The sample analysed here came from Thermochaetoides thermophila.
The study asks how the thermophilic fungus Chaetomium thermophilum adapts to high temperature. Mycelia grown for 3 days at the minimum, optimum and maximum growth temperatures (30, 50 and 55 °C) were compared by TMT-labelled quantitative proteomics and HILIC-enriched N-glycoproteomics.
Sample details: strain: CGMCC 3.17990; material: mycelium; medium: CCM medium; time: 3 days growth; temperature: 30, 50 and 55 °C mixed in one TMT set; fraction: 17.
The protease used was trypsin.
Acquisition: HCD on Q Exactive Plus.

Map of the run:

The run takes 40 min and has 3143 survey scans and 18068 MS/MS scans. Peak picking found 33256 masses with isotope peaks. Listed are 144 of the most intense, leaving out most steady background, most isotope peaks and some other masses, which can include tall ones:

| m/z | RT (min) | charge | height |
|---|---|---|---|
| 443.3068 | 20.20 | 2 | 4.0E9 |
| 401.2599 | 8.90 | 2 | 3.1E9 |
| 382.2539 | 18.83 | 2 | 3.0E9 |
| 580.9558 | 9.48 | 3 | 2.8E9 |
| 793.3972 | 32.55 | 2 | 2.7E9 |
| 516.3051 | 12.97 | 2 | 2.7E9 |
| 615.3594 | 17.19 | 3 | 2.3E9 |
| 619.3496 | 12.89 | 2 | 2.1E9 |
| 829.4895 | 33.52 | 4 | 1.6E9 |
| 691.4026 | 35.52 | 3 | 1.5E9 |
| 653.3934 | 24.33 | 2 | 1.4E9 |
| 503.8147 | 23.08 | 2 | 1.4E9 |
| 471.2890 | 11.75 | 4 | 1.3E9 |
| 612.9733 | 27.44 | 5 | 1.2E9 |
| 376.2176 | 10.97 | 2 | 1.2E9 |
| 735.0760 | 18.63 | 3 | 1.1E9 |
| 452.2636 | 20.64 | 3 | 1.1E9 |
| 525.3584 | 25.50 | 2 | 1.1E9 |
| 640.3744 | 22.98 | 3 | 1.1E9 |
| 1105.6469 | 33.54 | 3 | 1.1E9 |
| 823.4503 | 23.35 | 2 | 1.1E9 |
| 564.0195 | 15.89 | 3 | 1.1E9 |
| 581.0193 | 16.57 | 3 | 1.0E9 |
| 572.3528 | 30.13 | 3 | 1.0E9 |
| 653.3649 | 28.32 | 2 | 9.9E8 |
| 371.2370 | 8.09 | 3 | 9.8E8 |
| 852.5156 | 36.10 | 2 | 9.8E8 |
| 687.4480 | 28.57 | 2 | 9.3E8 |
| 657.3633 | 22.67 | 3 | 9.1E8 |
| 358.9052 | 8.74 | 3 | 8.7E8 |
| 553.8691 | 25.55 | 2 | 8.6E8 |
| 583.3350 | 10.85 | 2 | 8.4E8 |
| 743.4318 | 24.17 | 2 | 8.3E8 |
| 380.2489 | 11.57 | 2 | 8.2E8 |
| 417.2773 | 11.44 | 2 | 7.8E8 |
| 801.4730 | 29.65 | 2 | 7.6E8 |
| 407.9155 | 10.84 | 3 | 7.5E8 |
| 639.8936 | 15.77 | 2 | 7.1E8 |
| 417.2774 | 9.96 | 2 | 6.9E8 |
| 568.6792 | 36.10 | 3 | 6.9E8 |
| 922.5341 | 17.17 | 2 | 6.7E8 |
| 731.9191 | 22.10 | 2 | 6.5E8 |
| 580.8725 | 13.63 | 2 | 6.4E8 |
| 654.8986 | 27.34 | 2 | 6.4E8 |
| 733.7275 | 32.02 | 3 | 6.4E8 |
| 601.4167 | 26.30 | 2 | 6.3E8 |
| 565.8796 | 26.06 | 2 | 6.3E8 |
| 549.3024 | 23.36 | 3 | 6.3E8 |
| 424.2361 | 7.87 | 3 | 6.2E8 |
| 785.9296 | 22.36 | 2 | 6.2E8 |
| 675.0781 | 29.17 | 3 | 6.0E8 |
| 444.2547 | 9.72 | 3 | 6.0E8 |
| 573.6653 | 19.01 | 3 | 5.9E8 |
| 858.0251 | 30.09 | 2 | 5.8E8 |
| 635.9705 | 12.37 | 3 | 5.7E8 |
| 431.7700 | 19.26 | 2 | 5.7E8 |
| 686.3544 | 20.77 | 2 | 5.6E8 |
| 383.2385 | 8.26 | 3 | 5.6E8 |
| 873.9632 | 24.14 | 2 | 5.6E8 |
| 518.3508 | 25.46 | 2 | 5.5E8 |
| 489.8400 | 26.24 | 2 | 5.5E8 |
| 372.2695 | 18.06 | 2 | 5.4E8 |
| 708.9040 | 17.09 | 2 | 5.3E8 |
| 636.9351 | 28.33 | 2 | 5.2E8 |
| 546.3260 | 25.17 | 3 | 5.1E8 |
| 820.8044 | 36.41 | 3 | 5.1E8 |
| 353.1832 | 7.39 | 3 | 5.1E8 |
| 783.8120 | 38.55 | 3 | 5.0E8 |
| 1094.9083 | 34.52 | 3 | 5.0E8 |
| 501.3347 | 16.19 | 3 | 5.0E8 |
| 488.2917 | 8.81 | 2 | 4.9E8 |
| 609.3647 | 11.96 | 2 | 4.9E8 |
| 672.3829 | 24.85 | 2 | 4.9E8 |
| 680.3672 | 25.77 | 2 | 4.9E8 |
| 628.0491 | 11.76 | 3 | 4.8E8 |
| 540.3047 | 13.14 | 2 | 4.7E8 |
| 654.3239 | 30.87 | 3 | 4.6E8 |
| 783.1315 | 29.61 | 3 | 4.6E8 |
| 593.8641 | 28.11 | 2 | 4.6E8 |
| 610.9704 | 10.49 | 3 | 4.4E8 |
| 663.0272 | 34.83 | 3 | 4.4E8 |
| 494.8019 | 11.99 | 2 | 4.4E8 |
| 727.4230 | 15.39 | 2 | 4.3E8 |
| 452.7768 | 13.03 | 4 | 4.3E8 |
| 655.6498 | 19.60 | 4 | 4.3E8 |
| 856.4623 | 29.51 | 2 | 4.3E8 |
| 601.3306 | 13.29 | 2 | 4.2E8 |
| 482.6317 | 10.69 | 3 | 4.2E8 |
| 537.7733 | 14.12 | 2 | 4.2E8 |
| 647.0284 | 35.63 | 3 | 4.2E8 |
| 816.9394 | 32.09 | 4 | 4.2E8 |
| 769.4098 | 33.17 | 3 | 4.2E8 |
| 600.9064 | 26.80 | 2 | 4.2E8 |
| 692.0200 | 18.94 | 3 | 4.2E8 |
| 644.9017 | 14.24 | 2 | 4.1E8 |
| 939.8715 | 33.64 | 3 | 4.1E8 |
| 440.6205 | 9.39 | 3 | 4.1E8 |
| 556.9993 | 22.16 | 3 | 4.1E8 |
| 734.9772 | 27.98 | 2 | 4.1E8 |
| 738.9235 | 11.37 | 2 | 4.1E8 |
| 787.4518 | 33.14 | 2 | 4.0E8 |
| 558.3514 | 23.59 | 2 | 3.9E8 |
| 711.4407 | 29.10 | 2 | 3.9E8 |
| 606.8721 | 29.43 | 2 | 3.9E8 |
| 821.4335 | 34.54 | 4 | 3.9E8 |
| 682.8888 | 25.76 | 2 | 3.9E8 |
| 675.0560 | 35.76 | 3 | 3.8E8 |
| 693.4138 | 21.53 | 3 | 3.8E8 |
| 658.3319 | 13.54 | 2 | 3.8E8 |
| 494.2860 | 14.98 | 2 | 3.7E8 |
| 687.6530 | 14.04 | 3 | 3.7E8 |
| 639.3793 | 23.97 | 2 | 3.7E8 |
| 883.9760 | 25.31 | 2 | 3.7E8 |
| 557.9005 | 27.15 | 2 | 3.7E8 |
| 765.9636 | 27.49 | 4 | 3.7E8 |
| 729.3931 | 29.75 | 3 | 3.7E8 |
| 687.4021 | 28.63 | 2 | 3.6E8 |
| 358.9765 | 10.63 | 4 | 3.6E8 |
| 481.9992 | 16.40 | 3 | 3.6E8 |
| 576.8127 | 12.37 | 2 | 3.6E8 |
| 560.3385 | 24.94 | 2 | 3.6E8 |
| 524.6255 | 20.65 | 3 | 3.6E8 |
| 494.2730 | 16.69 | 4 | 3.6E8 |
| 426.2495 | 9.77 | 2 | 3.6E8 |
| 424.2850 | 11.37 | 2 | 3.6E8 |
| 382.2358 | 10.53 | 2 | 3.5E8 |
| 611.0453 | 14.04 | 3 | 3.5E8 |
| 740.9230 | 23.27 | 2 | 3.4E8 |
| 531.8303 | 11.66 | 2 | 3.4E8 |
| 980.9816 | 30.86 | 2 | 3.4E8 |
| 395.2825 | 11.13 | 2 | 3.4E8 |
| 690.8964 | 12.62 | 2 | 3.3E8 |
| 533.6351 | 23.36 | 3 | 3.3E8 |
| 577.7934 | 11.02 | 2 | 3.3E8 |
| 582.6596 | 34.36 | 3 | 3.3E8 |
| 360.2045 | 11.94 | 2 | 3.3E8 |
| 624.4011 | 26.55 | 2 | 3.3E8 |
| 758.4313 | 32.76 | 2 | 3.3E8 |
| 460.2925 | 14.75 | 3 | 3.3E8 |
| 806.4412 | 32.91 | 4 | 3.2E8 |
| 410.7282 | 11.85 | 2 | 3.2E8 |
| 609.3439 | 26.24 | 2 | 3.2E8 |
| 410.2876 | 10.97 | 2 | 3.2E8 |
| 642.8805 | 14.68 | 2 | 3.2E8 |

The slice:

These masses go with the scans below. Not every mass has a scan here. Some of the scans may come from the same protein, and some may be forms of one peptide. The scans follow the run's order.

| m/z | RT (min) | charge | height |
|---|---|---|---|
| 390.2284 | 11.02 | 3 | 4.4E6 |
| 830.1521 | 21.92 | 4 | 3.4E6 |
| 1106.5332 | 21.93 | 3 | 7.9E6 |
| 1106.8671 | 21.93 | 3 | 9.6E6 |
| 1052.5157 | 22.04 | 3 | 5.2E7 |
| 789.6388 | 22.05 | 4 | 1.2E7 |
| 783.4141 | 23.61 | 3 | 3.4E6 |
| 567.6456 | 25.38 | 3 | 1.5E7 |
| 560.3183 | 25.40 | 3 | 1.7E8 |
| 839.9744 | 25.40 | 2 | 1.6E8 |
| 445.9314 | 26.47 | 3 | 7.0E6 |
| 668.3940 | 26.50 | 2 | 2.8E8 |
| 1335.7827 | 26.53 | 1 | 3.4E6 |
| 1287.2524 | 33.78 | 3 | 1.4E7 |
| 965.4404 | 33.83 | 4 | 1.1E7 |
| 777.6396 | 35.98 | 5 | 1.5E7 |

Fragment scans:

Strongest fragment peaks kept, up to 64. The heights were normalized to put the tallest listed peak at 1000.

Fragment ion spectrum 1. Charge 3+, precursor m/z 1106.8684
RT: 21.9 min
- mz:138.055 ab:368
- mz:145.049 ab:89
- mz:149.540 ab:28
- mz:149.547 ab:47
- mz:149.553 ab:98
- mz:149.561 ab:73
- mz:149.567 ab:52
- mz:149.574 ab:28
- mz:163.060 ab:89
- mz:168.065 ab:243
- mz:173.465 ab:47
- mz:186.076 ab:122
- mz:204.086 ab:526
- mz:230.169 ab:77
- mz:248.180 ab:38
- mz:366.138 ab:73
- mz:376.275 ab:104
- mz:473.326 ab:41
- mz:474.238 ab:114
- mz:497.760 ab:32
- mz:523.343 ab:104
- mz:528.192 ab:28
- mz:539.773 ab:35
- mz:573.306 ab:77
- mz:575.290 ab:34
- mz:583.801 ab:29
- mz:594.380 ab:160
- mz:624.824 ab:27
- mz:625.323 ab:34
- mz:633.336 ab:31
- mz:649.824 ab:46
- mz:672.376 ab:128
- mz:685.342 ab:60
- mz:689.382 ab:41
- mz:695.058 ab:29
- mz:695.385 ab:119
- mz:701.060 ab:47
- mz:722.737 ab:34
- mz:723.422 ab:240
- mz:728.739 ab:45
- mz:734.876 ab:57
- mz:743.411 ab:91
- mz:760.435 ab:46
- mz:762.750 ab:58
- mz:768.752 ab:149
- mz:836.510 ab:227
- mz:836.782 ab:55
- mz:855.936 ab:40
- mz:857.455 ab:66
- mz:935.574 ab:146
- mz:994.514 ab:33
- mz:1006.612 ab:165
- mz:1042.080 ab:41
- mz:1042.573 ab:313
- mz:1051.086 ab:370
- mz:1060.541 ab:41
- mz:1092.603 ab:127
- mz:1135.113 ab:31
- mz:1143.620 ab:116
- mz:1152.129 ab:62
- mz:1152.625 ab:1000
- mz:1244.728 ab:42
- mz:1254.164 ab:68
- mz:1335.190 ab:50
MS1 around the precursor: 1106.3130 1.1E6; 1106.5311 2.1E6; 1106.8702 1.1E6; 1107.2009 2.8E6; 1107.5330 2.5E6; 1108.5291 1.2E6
Candidates:
1. (tmt)-EDVVAN(HexNAc2Hex5)HTAVIEAFK(tmt) via the M+1 peak	strong
Protein: FAD-binding PCMH-type domain-containing protein (CTHT_0069200, G0SH96, Chaetomium thermophilum)
Annotation:
ion	m/z
Y1^2	1152.625
oxonium HexNAc	204.086
Y0^2	1051.086
oxonium HexNAc fragment	138.055
oxonium HexNAc-2H2O	168.065
y_4	723.422
y_5	836.510
y_7	1006.612
y_3	594.380
Y1^3	768.752
y_6	935.574
b_4	672.376
oxonium HexNAc-H2O	186.076
b_2	474.238
y_1	376.275
y_2	523.343
b_5	743.411
b_3	573.306
whole tag	230.169
oxonium HexHexNAc	366.138
Y2^2	1254.164
b_6	857.455
Y3^2	1335.190
Y0^3	701.060
b_8-NH3^2	539.773
b_9-NH3^2	575.290
b_10-NH3^2 isotope	625.323
b_7	994.514
b_7^2	497.760
b_10^2	633.336
b_9^2	583.801
oxonium Hex2HexNAc	528.192
b_10-NH3^2	624.824

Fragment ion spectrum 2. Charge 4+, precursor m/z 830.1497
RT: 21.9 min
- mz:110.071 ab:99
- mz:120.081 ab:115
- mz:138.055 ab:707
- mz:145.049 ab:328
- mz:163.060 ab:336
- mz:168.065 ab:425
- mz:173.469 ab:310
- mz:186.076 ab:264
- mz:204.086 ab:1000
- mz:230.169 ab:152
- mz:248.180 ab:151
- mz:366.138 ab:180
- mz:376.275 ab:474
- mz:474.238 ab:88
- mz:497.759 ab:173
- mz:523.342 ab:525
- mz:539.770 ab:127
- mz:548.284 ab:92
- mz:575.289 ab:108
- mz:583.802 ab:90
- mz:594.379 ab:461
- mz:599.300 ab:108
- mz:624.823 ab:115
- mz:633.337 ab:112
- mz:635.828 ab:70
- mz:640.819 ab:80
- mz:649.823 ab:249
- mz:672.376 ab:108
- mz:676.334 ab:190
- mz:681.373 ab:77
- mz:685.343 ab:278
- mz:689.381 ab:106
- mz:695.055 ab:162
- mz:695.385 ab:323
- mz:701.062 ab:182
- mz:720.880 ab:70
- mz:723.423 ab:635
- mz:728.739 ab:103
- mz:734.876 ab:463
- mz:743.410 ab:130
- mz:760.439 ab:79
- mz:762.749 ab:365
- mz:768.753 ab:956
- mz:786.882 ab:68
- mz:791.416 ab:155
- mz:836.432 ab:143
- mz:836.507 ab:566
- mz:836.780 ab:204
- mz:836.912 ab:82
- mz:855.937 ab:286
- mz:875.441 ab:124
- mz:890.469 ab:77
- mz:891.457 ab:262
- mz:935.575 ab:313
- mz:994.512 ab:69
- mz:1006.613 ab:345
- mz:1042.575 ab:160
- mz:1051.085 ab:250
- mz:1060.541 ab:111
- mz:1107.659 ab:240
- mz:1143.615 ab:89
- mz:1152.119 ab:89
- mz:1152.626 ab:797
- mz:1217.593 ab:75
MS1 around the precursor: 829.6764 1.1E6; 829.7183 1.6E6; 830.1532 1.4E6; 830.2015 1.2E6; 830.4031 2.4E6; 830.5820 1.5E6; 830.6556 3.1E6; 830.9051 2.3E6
Candidates:
1. (tmt)-EDVVAN(HexNAc2Hex5)HTAVIEAFK(tmt)	strong
Protein: FAD-binding PCMH-type domain-containing protein (CTHT_0069200, G0SH96, Chaetomium thermophilum)
Annotation:
ion	m/z
oxonium HexNAc	204.086
Y1^3	768.753
Y1^2	1152.626
oxonium HexNAc fragment	138.055
y_4	723.423
y_5	836.507
y_2	523.342
y_1	376.275
y_3	594.379
oxonium HexNAc-2H2O	168.065
y_7	1006.613
y_6	935.575
oxonium HexNAc-H2O	186.076
Y0^2	1051.085
y_8	1107.659
Y0^3	701.062
oxonium HexHexNAc	366.138
b_7^2	497.759
whole tag	230.169
b_5	743.410
b_8-NH3^2	539.770
immonium F	120.081
b_10-NH3^2	624.823
b_10^2	633.337
b_4	672.376
b_9-NH3^2	575.289
immonium H	110.071
b_8^2	548.284
b_9^2	583.802
b_2	474.238
Y3^3	890.469
b_7	994.512

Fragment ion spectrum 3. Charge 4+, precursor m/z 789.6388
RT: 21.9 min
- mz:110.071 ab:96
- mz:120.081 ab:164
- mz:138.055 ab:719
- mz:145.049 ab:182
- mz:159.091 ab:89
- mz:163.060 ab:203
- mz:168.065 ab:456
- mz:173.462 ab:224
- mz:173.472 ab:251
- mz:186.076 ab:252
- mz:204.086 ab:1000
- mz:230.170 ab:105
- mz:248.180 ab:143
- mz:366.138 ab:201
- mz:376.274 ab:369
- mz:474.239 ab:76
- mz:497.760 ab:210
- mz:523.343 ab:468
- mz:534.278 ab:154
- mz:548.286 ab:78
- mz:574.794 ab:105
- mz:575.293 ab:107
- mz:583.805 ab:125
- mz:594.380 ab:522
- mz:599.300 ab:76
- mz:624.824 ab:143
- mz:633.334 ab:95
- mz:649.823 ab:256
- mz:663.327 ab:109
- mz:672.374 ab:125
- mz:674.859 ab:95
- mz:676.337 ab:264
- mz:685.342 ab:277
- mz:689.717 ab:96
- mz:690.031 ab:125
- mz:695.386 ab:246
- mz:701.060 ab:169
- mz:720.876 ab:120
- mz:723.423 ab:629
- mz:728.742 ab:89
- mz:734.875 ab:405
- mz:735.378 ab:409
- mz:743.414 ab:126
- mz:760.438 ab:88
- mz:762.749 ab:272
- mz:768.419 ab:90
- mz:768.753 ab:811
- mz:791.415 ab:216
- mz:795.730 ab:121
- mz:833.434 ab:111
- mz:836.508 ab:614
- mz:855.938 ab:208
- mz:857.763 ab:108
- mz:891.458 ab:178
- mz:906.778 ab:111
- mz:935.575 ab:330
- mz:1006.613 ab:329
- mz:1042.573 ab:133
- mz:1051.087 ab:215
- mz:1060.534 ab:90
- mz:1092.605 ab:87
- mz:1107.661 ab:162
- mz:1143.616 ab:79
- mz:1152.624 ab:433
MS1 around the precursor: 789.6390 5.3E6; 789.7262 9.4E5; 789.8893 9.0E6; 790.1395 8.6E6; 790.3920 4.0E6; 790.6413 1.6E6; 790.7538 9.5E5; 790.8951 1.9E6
Candidates:
1. (tmt)-EDVVAN(HexNAc2Hex4)HTAVIEAFK(tmt)	strong
Protein: FAD-binding PCMH-type domain-containing protein (CTHT_0069200, G0SH96, Chaetomium thermophilum)
Annotation:
ion	m/z
oxonium HexNAc	204.086
Y1^3	768.753
oxonium HexNAc fragment	138.055
y_4	723.423
y_5	836.508
y_3	594.380
y_2	523.343
oxonium HexNAc-2H2O	168.065
Y1^2	1152.624
y_1	376.274
y_6	935.575
y_7	1006.613
oxonium HexNAc-H2O	186.076
Y0^2	1051.087
b_7^2	497.760
oxonium HexHexNAc	366.138
Y0^3	701.060
immonium F	120.081
y_8	1107.661
b_10-NH3^2	624.824
b_5	743.414
b_9^2	583.805
b_4	672.374
b_9-NH3^2	575.293
whole tag	230.170
b_9-H2O^2	574.794
immonium H	110.071
b_10^2	633.334
b_8^2	548.286
b_2	474.239

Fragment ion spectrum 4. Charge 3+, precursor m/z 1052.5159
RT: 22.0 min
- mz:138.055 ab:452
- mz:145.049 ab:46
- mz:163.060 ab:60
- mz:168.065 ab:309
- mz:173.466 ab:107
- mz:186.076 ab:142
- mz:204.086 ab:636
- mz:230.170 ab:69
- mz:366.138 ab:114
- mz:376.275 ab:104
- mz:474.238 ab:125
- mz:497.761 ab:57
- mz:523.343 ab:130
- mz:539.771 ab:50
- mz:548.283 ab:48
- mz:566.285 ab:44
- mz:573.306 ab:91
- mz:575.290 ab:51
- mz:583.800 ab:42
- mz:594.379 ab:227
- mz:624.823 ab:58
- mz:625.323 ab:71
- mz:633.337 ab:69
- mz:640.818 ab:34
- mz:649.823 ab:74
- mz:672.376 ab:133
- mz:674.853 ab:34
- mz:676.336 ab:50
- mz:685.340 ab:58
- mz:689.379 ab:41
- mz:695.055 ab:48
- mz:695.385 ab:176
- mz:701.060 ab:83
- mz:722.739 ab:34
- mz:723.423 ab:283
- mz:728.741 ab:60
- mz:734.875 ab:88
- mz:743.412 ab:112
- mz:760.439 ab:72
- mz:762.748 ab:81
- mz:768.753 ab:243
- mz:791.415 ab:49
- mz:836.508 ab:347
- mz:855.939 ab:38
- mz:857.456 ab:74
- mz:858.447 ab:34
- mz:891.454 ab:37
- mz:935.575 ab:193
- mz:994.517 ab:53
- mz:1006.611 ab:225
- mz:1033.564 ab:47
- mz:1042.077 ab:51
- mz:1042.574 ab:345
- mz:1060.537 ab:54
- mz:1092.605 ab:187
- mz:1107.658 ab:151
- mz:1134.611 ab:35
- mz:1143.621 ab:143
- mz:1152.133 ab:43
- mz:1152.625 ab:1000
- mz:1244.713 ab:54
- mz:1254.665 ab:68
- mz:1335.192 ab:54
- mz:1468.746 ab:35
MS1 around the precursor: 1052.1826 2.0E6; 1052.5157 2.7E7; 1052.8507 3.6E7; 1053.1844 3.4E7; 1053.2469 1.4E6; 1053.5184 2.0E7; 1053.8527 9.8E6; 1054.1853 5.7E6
Candidates:
1. (tmt)-EDVVAN(HexNAc2Hex4)HTAVIEAFK(tmt)	strong
Protein: FAD-binding PCMH-type domain-containing protein (CTHT_0069200, G0SH96, Chaetomium thermophilum)
Annotation:
ion	m/z
Y1^2	1152.625
oxonium HexNAc	204.086
oxonium HexNAc fragment	138.055
y_5	836.508
oxonium HexNAc-2H2O	168.065
y_4	723.423
Y1^3	768.753
y_3	594.379
y_7	1006.611
y_6	935.575
y_8	1107.658
oxonium HexNAc-H2O	186.076
b_4	672.376
y_2	523.343
b_2	474.238
oxonium HexHexNAc	366.138
b_5	743.412
y_1	376.275
b_3	573.306
Y0^3	701.060
b_6	857.456
b_10-NH3^2 isotope	625.323
whole tag	230.170
b_10^2	633.337
b_10-NH3^2	624.823
b_7^2	497.761
Y3^2	1335.192
y_9	1244.713
b_7	994.517
b_9-NH3^2	575.290
b_8-NH3^2	539.771
b_8^2	548.283
b_9^2	583.800

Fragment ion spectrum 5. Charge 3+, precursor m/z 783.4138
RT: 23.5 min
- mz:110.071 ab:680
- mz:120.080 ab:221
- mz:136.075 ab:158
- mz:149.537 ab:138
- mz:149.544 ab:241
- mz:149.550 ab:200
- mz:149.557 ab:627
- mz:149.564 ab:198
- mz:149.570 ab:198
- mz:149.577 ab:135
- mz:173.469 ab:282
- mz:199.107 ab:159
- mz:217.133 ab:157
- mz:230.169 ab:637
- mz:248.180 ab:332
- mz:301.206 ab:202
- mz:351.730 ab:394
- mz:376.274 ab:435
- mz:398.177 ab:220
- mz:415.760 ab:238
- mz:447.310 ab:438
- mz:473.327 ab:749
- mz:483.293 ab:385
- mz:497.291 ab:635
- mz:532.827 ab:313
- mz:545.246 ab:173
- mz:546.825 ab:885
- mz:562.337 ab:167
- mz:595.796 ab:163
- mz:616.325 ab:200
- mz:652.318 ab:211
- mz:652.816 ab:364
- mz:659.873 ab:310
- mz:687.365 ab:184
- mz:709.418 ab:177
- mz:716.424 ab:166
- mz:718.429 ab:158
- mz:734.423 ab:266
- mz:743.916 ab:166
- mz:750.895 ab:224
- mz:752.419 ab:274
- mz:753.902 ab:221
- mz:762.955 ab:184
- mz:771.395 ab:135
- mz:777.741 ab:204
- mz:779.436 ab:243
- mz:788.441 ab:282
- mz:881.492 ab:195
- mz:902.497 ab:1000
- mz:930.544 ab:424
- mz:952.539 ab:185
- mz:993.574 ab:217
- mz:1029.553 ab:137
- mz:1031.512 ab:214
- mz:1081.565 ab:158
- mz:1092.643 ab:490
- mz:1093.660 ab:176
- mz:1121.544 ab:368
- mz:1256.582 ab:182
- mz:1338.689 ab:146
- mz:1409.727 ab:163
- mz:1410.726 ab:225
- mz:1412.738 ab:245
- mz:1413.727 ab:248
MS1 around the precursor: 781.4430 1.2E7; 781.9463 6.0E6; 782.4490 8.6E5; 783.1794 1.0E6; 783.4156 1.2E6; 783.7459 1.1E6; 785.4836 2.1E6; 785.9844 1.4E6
Candidates:
1. (tmt)-K(tmt)DQYVPEVSALDFHQN	very strong
Protein: 40S ribosomal protein S17-like protein (CTHT_0037790, G0S871, Chaetomium thermophilum)
Annotation:
ion	m/z
b_12^2	902.497
b_5^2	546.825
immonium H	110.071
whole tag	230.169
b_4^2	497.291
b_5	1092.643
b_2^2	351.730
b_7^2	659.873
b_10^2	788.441
b_10-H2O^2	779.436
b_3^2	415.760
immonium F	120.080
y_3	398.177
b_4	993.574
p-NH3^3	777.741
y_11	1256.582
y_4	545.246
b_9-H2O^2	743.916
immonium Y	136.075

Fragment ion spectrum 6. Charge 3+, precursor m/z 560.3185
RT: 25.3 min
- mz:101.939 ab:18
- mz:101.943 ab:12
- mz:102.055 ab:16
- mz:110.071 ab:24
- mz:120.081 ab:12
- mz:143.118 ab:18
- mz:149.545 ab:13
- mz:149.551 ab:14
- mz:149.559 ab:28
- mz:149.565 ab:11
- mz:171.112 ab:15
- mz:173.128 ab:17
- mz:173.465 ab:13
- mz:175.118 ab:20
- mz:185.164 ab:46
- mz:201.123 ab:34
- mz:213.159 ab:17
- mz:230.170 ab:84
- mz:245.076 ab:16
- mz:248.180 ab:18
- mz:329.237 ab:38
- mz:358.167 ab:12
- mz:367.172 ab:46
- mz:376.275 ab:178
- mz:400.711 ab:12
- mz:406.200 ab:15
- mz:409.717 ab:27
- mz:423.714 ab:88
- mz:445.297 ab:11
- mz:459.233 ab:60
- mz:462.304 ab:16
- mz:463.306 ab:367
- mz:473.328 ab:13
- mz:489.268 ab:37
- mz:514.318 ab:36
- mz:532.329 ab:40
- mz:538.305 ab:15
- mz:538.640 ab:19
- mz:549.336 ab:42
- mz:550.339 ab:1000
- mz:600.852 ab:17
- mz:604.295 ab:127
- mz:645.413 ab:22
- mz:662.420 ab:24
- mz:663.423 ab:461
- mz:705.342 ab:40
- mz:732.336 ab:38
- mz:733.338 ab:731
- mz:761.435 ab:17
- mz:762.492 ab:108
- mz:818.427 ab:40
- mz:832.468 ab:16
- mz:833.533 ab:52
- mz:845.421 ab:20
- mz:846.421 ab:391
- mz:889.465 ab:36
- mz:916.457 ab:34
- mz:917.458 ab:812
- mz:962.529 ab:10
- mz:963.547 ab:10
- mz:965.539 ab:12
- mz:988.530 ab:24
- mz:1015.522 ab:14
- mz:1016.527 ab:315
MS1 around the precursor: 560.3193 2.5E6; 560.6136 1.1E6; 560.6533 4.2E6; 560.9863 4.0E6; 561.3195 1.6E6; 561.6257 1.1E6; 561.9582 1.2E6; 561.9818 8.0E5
Candidates:
1. (tmt)-VC(cam)DEIAVISSK(tmt)	very strong
Protein: 40S ribosomal protein S17-like protein (CTHT_0037790, G0S871, Chaetomium thermophilum)
Annotation:
ion	m/z
y_3	550.339
b_6	917.458
b_4	733.338
y_4	663.423
b_5	846.421
y_2	463.306
b_7	1016.527
y_1	376.275
b_3	604.295
y_5	762.492
whole tag	230.170
y_6	833.533
int. VI-CO	185.164
y_3-H2O	532.329
a_4	705.342
a_5	818.427
b_1	329.237
b_2	489.268
a_6	889.465
int. IS	201.123
a_7	988.530
y_4-H2O	645.413
int. AV-CO	143.118
int. VI	213.159
int. IS-CO	173.128
immonium E	102.055
int. DE	245.076
int. AV	171.112
y_2-H2O	445.297

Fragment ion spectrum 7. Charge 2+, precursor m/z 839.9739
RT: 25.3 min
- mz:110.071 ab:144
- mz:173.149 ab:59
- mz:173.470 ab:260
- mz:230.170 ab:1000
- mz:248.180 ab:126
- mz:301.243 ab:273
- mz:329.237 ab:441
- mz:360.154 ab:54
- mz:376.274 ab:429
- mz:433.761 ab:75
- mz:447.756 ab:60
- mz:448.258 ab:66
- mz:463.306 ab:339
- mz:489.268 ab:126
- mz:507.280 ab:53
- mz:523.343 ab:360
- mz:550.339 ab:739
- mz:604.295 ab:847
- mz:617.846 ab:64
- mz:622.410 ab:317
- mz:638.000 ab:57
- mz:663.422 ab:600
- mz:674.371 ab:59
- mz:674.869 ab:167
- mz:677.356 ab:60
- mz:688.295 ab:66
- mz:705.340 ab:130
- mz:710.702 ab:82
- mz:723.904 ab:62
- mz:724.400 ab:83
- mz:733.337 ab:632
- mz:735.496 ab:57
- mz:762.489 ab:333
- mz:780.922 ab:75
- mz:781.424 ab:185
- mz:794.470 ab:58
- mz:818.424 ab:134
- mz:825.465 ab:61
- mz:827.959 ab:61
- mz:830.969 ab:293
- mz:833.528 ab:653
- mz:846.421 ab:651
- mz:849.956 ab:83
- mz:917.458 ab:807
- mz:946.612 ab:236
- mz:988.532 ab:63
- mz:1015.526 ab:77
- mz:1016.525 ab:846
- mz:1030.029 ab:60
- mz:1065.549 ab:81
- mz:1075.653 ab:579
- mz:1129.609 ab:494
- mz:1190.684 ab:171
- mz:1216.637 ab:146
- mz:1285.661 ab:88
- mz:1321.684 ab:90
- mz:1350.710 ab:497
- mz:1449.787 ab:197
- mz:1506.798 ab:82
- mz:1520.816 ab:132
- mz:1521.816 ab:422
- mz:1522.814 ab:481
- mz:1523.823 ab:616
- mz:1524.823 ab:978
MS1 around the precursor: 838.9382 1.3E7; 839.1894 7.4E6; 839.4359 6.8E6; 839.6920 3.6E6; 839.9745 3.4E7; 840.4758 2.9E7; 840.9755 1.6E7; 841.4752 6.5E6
Same neutral mass as scan 6, in a different charge state and at about the same time. Recurring here: scan 6's b_6, b_7, y_1, y_2, y_3, y_4, y_5 and y_6.
Candidates:
1. (tmt)-VC(cam)DEIAVISSK(tmt)	very strong
Protein: 40S ribosomal protein S17-like protein (CTHT_0037790, G0S871, Chaetomium thermophilum)
Annotation:
ion	m/z
whole tag	230.170
b_3	604.295
b_7	1016.525
b_6	917.458
y_3	550.339
y_6	833.528
b_5	846.421
b_4	733.337
y_4	663.422
y_8	1075.653
y_10	1350.710
b_8	1129.609
b_1	329.237
y_1	376.274
y_2	463.306
y_5	762.489
p-H2O^2	830.969
a_1	301.243
y_7	946.612
y_9	1190.684
b_9	1216.637
a_5	818.424
a_4	705.340
b_2	489.268
b_10-H2O	1285.661
a_7	988.532

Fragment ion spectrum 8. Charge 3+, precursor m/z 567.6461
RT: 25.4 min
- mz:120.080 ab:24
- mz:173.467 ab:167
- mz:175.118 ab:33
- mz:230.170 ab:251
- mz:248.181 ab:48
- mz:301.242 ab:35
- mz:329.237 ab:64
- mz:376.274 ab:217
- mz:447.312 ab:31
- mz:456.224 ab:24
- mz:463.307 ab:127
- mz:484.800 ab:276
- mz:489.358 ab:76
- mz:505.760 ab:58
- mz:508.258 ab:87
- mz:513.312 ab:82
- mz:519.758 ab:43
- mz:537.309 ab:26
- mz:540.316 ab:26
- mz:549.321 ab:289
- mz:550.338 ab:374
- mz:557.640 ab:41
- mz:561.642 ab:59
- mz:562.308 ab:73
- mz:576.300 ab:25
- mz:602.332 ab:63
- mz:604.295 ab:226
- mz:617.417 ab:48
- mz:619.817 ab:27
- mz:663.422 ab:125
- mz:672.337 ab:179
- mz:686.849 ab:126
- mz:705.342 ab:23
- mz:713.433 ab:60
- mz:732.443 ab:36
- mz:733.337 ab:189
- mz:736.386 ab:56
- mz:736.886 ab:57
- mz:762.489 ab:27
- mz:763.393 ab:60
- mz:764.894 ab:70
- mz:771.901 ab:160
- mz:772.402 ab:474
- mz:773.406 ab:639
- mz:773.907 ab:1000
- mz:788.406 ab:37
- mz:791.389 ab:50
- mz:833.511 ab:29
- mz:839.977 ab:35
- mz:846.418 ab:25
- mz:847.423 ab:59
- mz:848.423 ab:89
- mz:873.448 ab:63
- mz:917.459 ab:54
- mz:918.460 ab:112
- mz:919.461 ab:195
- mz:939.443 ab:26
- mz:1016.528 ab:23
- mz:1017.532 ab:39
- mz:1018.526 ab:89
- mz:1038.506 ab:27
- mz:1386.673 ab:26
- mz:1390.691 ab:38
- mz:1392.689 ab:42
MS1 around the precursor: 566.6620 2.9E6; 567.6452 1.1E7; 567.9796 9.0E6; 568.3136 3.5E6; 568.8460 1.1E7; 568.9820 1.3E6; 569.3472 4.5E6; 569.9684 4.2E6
Candidates: none found

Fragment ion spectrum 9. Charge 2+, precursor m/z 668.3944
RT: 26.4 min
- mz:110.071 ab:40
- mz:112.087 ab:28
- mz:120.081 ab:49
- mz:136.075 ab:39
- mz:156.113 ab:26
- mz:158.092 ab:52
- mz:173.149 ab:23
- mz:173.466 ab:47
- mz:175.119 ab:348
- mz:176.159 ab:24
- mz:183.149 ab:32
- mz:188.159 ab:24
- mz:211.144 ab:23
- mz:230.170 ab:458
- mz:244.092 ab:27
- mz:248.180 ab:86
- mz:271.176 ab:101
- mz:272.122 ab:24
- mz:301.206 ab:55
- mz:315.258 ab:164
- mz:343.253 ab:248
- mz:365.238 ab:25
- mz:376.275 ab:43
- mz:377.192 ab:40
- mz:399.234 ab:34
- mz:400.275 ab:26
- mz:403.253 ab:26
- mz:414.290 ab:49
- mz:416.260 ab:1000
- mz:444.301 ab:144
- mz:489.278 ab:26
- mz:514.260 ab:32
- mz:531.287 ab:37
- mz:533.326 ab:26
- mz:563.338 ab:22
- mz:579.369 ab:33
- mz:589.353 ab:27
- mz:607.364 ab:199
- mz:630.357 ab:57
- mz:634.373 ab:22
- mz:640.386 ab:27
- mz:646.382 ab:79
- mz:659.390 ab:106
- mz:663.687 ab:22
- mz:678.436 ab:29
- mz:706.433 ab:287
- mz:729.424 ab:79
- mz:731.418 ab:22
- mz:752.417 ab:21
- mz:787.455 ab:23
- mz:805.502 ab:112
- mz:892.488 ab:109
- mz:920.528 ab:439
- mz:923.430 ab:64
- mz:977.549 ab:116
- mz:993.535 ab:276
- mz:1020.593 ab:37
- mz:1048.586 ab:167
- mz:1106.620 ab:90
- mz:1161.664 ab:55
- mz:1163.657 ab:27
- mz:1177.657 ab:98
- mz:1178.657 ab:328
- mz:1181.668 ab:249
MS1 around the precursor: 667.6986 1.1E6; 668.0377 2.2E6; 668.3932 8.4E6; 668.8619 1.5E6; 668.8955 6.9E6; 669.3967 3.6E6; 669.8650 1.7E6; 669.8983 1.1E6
Candidates:
1. (tmt)-LTYVVDGALR	very strong
Protein: FAD-binding PCMH-type domain-containing protein (CTHT_0069200, G0SH96, Chaetomium thermophilum)
Annotation:
ion	m/z
y_4	416.260
whole tag	230.170
b_6	920.528
y_1	175.119
b_4	706.433
y_9	993.535
b_1	343.253
b_3	607.364
b_8	1048.586
a_1	315.258
b_2	444.301
b_7	977.549
b_5	805.502
y_8	892.488
p-H2O^2	659.390
y_2-NH3	271.176
y_7	729.424
y_6	630.357
b_9	1161.664
y_1-NH3	158.092
immonium Y	136.075
a_8	1020.593
y_5	531.287
y_4-NH3	399.234
a_3	579.369
y_5-NH3	514.260
a_4	678.436
immonium R-NH3	112.087
int. DGA	244.092
b_3-H2O	589.353
int. VDG	272.122

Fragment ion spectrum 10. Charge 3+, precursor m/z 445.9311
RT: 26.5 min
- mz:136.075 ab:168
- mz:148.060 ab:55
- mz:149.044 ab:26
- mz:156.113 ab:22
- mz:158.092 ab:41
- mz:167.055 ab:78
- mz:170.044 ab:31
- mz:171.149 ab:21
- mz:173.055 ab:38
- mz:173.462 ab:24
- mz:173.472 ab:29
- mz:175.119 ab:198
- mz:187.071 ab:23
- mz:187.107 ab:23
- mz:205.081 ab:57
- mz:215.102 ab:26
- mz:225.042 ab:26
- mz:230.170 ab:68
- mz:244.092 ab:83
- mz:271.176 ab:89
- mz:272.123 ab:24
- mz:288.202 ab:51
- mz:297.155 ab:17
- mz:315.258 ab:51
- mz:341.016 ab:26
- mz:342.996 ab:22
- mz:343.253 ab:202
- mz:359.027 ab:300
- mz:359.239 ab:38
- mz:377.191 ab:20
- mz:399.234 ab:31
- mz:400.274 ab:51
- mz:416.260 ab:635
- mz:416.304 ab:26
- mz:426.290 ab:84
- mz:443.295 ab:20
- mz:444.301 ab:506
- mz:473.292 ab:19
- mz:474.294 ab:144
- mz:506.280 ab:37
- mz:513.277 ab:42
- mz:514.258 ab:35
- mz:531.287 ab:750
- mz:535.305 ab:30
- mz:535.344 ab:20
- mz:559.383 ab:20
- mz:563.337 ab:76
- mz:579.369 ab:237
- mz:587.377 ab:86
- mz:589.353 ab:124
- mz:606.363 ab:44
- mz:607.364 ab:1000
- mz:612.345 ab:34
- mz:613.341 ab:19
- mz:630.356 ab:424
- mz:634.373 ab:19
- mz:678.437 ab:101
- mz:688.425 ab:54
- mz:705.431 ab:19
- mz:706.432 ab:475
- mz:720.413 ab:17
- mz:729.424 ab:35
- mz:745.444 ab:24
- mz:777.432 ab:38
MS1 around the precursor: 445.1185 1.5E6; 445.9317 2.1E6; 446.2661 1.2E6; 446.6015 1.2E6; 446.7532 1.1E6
Same neutral mass as scan 9, at another charge and at about the same time. Recurring here: that scan's b_2, b_3, b_4, y_1, y_4, y_5, y_6 and y_7.
Candidates:
1. (tmt)-LTYVVDGALR	very strong
Protein: FAD-binding PCMH-type domain-containing protein (CTHT_0069200, G0SH96, Chaetomium thermophilum)
Annotation:
ion	m/z
b_3	607.364
y_5	531.287
y_4	416.260
b_2	444.301
b_4	706.432
y_6	630.356
a_3	579.369
b_1	343.253
y_1	175.119
immonium Y	136.075
b_3-H2O	589.353
a_4	678.437
y_2-NH3	271.176
b_2-H2O	426.290
int. DGA	244.092
whole tag	230.170
b_4-H2O	688.425
y_2	288.202
a_1	315.258
y_5-H2O	513.277
y_1-NH3	158.092
int. DG	173.055
y_3	359.239
y_7	729.424
y_5-NH3	514.258
y_6-H2O	612.345
y_4-NH3	399.234
a_2	416.304
int. VD	215.102
int. VDG	272.123
int. VD-CO	187.107

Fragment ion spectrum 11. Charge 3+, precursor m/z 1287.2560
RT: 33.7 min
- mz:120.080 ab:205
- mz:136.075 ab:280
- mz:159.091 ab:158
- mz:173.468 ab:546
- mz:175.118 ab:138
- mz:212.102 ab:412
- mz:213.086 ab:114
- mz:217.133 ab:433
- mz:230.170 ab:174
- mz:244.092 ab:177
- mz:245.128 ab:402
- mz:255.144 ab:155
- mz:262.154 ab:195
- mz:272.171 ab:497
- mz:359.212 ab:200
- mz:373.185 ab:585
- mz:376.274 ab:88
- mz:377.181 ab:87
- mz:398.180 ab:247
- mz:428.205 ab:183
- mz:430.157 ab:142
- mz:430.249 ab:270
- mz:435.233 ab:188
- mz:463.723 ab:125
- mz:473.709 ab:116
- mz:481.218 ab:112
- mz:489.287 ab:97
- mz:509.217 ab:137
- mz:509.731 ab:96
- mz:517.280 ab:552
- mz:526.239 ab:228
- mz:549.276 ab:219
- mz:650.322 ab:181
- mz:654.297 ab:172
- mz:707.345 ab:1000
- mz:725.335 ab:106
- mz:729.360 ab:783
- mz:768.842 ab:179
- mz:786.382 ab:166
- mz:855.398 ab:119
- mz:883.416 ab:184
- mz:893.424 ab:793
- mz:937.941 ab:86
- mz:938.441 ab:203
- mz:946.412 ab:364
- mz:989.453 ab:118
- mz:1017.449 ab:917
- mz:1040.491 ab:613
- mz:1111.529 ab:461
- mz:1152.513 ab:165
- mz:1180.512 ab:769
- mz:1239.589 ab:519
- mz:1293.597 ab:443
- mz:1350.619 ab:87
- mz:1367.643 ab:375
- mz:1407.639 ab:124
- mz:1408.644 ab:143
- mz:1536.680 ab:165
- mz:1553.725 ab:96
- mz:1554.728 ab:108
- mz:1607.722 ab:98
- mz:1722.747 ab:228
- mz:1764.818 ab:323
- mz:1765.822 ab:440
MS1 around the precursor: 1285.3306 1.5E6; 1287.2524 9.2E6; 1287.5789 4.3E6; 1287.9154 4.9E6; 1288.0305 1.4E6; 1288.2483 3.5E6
Candidates:
1. (tmt)-EASPN(deam)GC(cam)AYINEADPFQPNWQQAFWGTNYPR via the M+1 peak	strong
Protein: FAD-binding PCMH-type domain-containing protein (CTHT_0069200, G0SH96, Chaetomium thermophilum)
Annotation:
ion	m/z
y_6	707.345
b_8	1017.449
y_7	893.424
b_5	729.360
b_9	1180.512
y_8	1040.491
int. PFQ	373.185
b_3	517.280
y_10	1239.589
y_2	272.171
y_9	1111.529
b_10	1293.597
y_14 isotope	1765.822
int. PF-CO	217.133
int. PN	212.102
int. PF	245.128
y_11	1367.643
b_7	946.412
y_14	1764.818
immonium Y	136.075
b_2	430.249
int. PNW	398.180
b_14	1722.747
int. QPNW	526.239
y_4	549.276
immonium F	120.080
y_15-H2O^2 isotope	938.441
b_1	359.212
y_3	435.233
y_5	650.322
int. NE	244.092
whole tag	230.170
int. PNWQQ	654.297
b_6	786.382
b_12	1536.680
a_9	1152.513
immonium W	159.091
y_2-NH3	255.144
b_11 isotope	1408.644
int. NEAD	430.157
y_1	175.118
b_11	1407.639
a_8	989.453
int. PN(deam)	213.086
y_12 isotope	1554.728
int. PNWQQA	725.335
b_13	1607.722
a_3	489.287
y_12	1553.725
y_11-NH3	1350.619
y_15-H2O^2	937.941

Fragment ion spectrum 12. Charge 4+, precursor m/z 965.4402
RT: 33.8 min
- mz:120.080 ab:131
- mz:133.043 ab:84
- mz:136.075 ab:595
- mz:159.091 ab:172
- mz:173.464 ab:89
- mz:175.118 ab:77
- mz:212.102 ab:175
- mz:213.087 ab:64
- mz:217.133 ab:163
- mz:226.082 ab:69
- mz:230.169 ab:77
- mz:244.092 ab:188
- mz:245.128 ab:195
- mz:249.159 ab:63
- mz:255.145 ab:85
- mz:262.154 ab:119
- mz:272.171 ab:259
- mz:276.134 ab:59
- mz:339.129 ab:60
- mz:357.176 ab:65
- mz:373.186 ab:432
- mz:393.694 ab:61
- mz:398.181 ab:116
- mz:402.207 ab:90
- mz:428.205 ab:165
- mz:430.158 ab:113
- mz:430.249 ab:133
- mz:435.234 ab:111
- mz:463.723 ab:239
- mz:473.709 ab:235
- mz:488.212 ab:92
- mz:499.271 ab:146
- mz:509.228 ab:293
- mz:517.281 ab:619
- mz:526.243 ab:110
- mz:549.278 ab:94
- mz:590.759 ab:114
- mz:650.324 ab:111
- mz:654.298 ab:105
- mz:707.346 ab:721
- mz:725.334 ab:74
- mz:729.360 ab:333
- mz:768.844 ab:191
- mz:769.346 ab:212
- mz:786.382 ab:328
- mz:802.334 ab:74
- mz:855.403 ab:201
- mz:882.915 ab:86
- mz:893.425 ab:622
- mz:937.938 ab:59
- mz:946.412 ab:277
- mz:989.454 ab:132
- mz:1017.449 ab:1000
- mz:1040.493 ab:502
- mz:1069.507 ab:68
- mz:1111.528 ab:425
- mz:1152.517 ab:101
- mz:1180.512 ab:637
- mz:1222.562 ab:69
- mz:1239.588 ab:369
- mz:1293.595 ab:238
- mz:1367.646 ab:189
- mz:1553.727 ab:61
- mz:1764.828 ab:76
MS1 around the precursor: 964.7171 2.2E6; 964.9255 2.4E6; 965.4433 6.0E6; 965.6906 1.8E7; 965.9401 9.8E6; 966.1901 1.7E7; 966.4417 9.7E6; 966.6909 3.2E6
Candidates:
1. (tmt)-EASPN(deam)GC(cam)AYINEADPFQPNWQQAFWGTNYPR	strong
Protein: FAD-binding PCMH-type domain-containing protein (CTHT_0069200, G0SH96, Chaetomium thermophilum)
Annotation:
ion	m/z
b_8	1017.449
y_6	707.346
b_9	1180.512
y_7	893.425
b_3	517.281
immonium Y	136.075
y_8	1040.493
int. PFQ	373.186
y_9	1111.528
y_10	1239.588
b_5	729.360
b_6	786.382
b_7	946.412
y_2	272.171
b_10	1293.595
int. PF	245.128
y_11	1367.646
int. NE	244.092
int. PN	212.102
immonium W	159.091
int. PF-CO	217.133
b_3-H2O	499.271
b_2	430.249
a_8	989.454
immonium F	120.080
int. PNW	398.181
int. NEAD	430.158
y_5	650.324
y_3	435.234
int. QPNW	526.243
int. PNWQQ	654.298
a_9	1152.517
y_4	549.278
int. DPFQ	488.212
y_14^2	882.915
y_2-NH3	255.145
immonium C(cam)	133.043
whole tag	230.169
y_1	175.118
y_14	1764.828
int. PNWQQA	725.334
int. NE-H2O	226.082
y_10-NH3	1222.562
int. INE	357.176
int. PN(deam)	213.087
y_12	1553.727
y_15-H2O^2	937.938
int. FQ	276.134

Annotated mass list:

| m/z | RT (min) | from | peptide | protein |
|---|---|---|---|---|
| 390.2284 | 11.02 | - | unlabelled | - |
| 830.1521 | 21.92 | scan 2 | (tmt)-EDVVAN(HexNAc2Hex5)HTAVIEAFK(tmt) | FAD-binding PCMH-type domain-containing protein (G0SH96) |
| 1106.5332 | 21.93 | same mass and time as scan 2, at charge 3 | (tmt)-EDVVAN(HexNAc2Hex5)HTAVIEAFK(tmt) | FAD-binding PCMH-type domain-containing protein (G0SH96) |
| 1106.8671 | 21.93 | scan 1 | (tmt)-EDVVAN(HexNAc2Hex5)HTAVIEAFK(tmt) via the M+1 peak | FAD-binding PCMH-type domain-containing protein (G0SH96) |
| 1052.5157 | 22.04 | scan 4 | (tmt)-EDVVAN(HexNAc2Hex4)HTAVIEAFK(tmt) | FAD-binding PCMH-type domain-containing protein (G0SH96) |
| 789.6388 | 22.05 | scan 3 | (tmt)-EDVVAN(HexNAc2Hex4)HTAVIEAFK(tmt) | FAD-binding PCMH-type domain-containing protein (G0SH96) |
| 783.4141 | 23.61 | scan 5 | (tmt)-K(tmt)DQYVPEVSALDFHQN | 40S ribosomal protein S17-like protein (G0S871) |
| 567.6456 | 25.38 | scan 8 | unlabelled | - |
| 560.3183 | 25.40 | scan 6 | (tmt)-VC(cam)DEIAVISSK(tmt) | 40S ribosomal protein S17-like protein (G0S871) |
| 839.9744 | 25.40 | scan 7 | (tmt)-VC(cam)DEIAVISSK(tmt) | 40S ribosomal protein S17-like protein (G0S871) |
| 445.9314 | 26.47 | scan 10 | (tmt)-LTYVVDGALR | FAD-binding PCMH-type domain-containing protein (G0SH96) |
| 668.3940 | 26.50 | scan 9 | (tmt)-LTYVVDGALR | FAD-binding PCMH-type domain-containing protein (G0SH96) |
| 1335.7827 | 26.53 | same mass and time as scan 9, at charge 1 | (tmt)-LTYVVDGALR | FAD-binding PCMH-type domain-containing protein (G0SH96) |
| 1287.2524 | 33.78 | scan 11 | (tmt)-EASPN(deam)GC(cam)AYINEADPFQPNWQQAFWGTNYPR via the M+1 peak | FAD-binding PCMH-type domain-containing protein (G0SH96) |
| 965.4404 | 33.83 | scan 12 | (tmt)-EASPN(deam)GC(cam)AYINEADPFQPNWQQAFWGTNYPR | FAD-binding PCMH-type domain-containing protein (G0SH96) |
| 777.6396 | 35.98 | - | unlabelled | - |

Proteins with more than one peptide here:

- Scans 1, 2, 3, 4, 9, 10, 11 and 12: 3 peptides of FAD-binding PCMH-type domain-containing protein (CTHT_0069200, G0SH96, Chaetomium thermophilum). These scans cover residues 448-462 and 525-565 of its 603 residues.
- Scans 5, 6 and 7: 2 peptides of 40S ribosomal protein S17-like protein (CTHT_0037790, G0S871, Chaetomium thermophilum). These scans cover residues 34-44 and 81-96 of its 143 residues.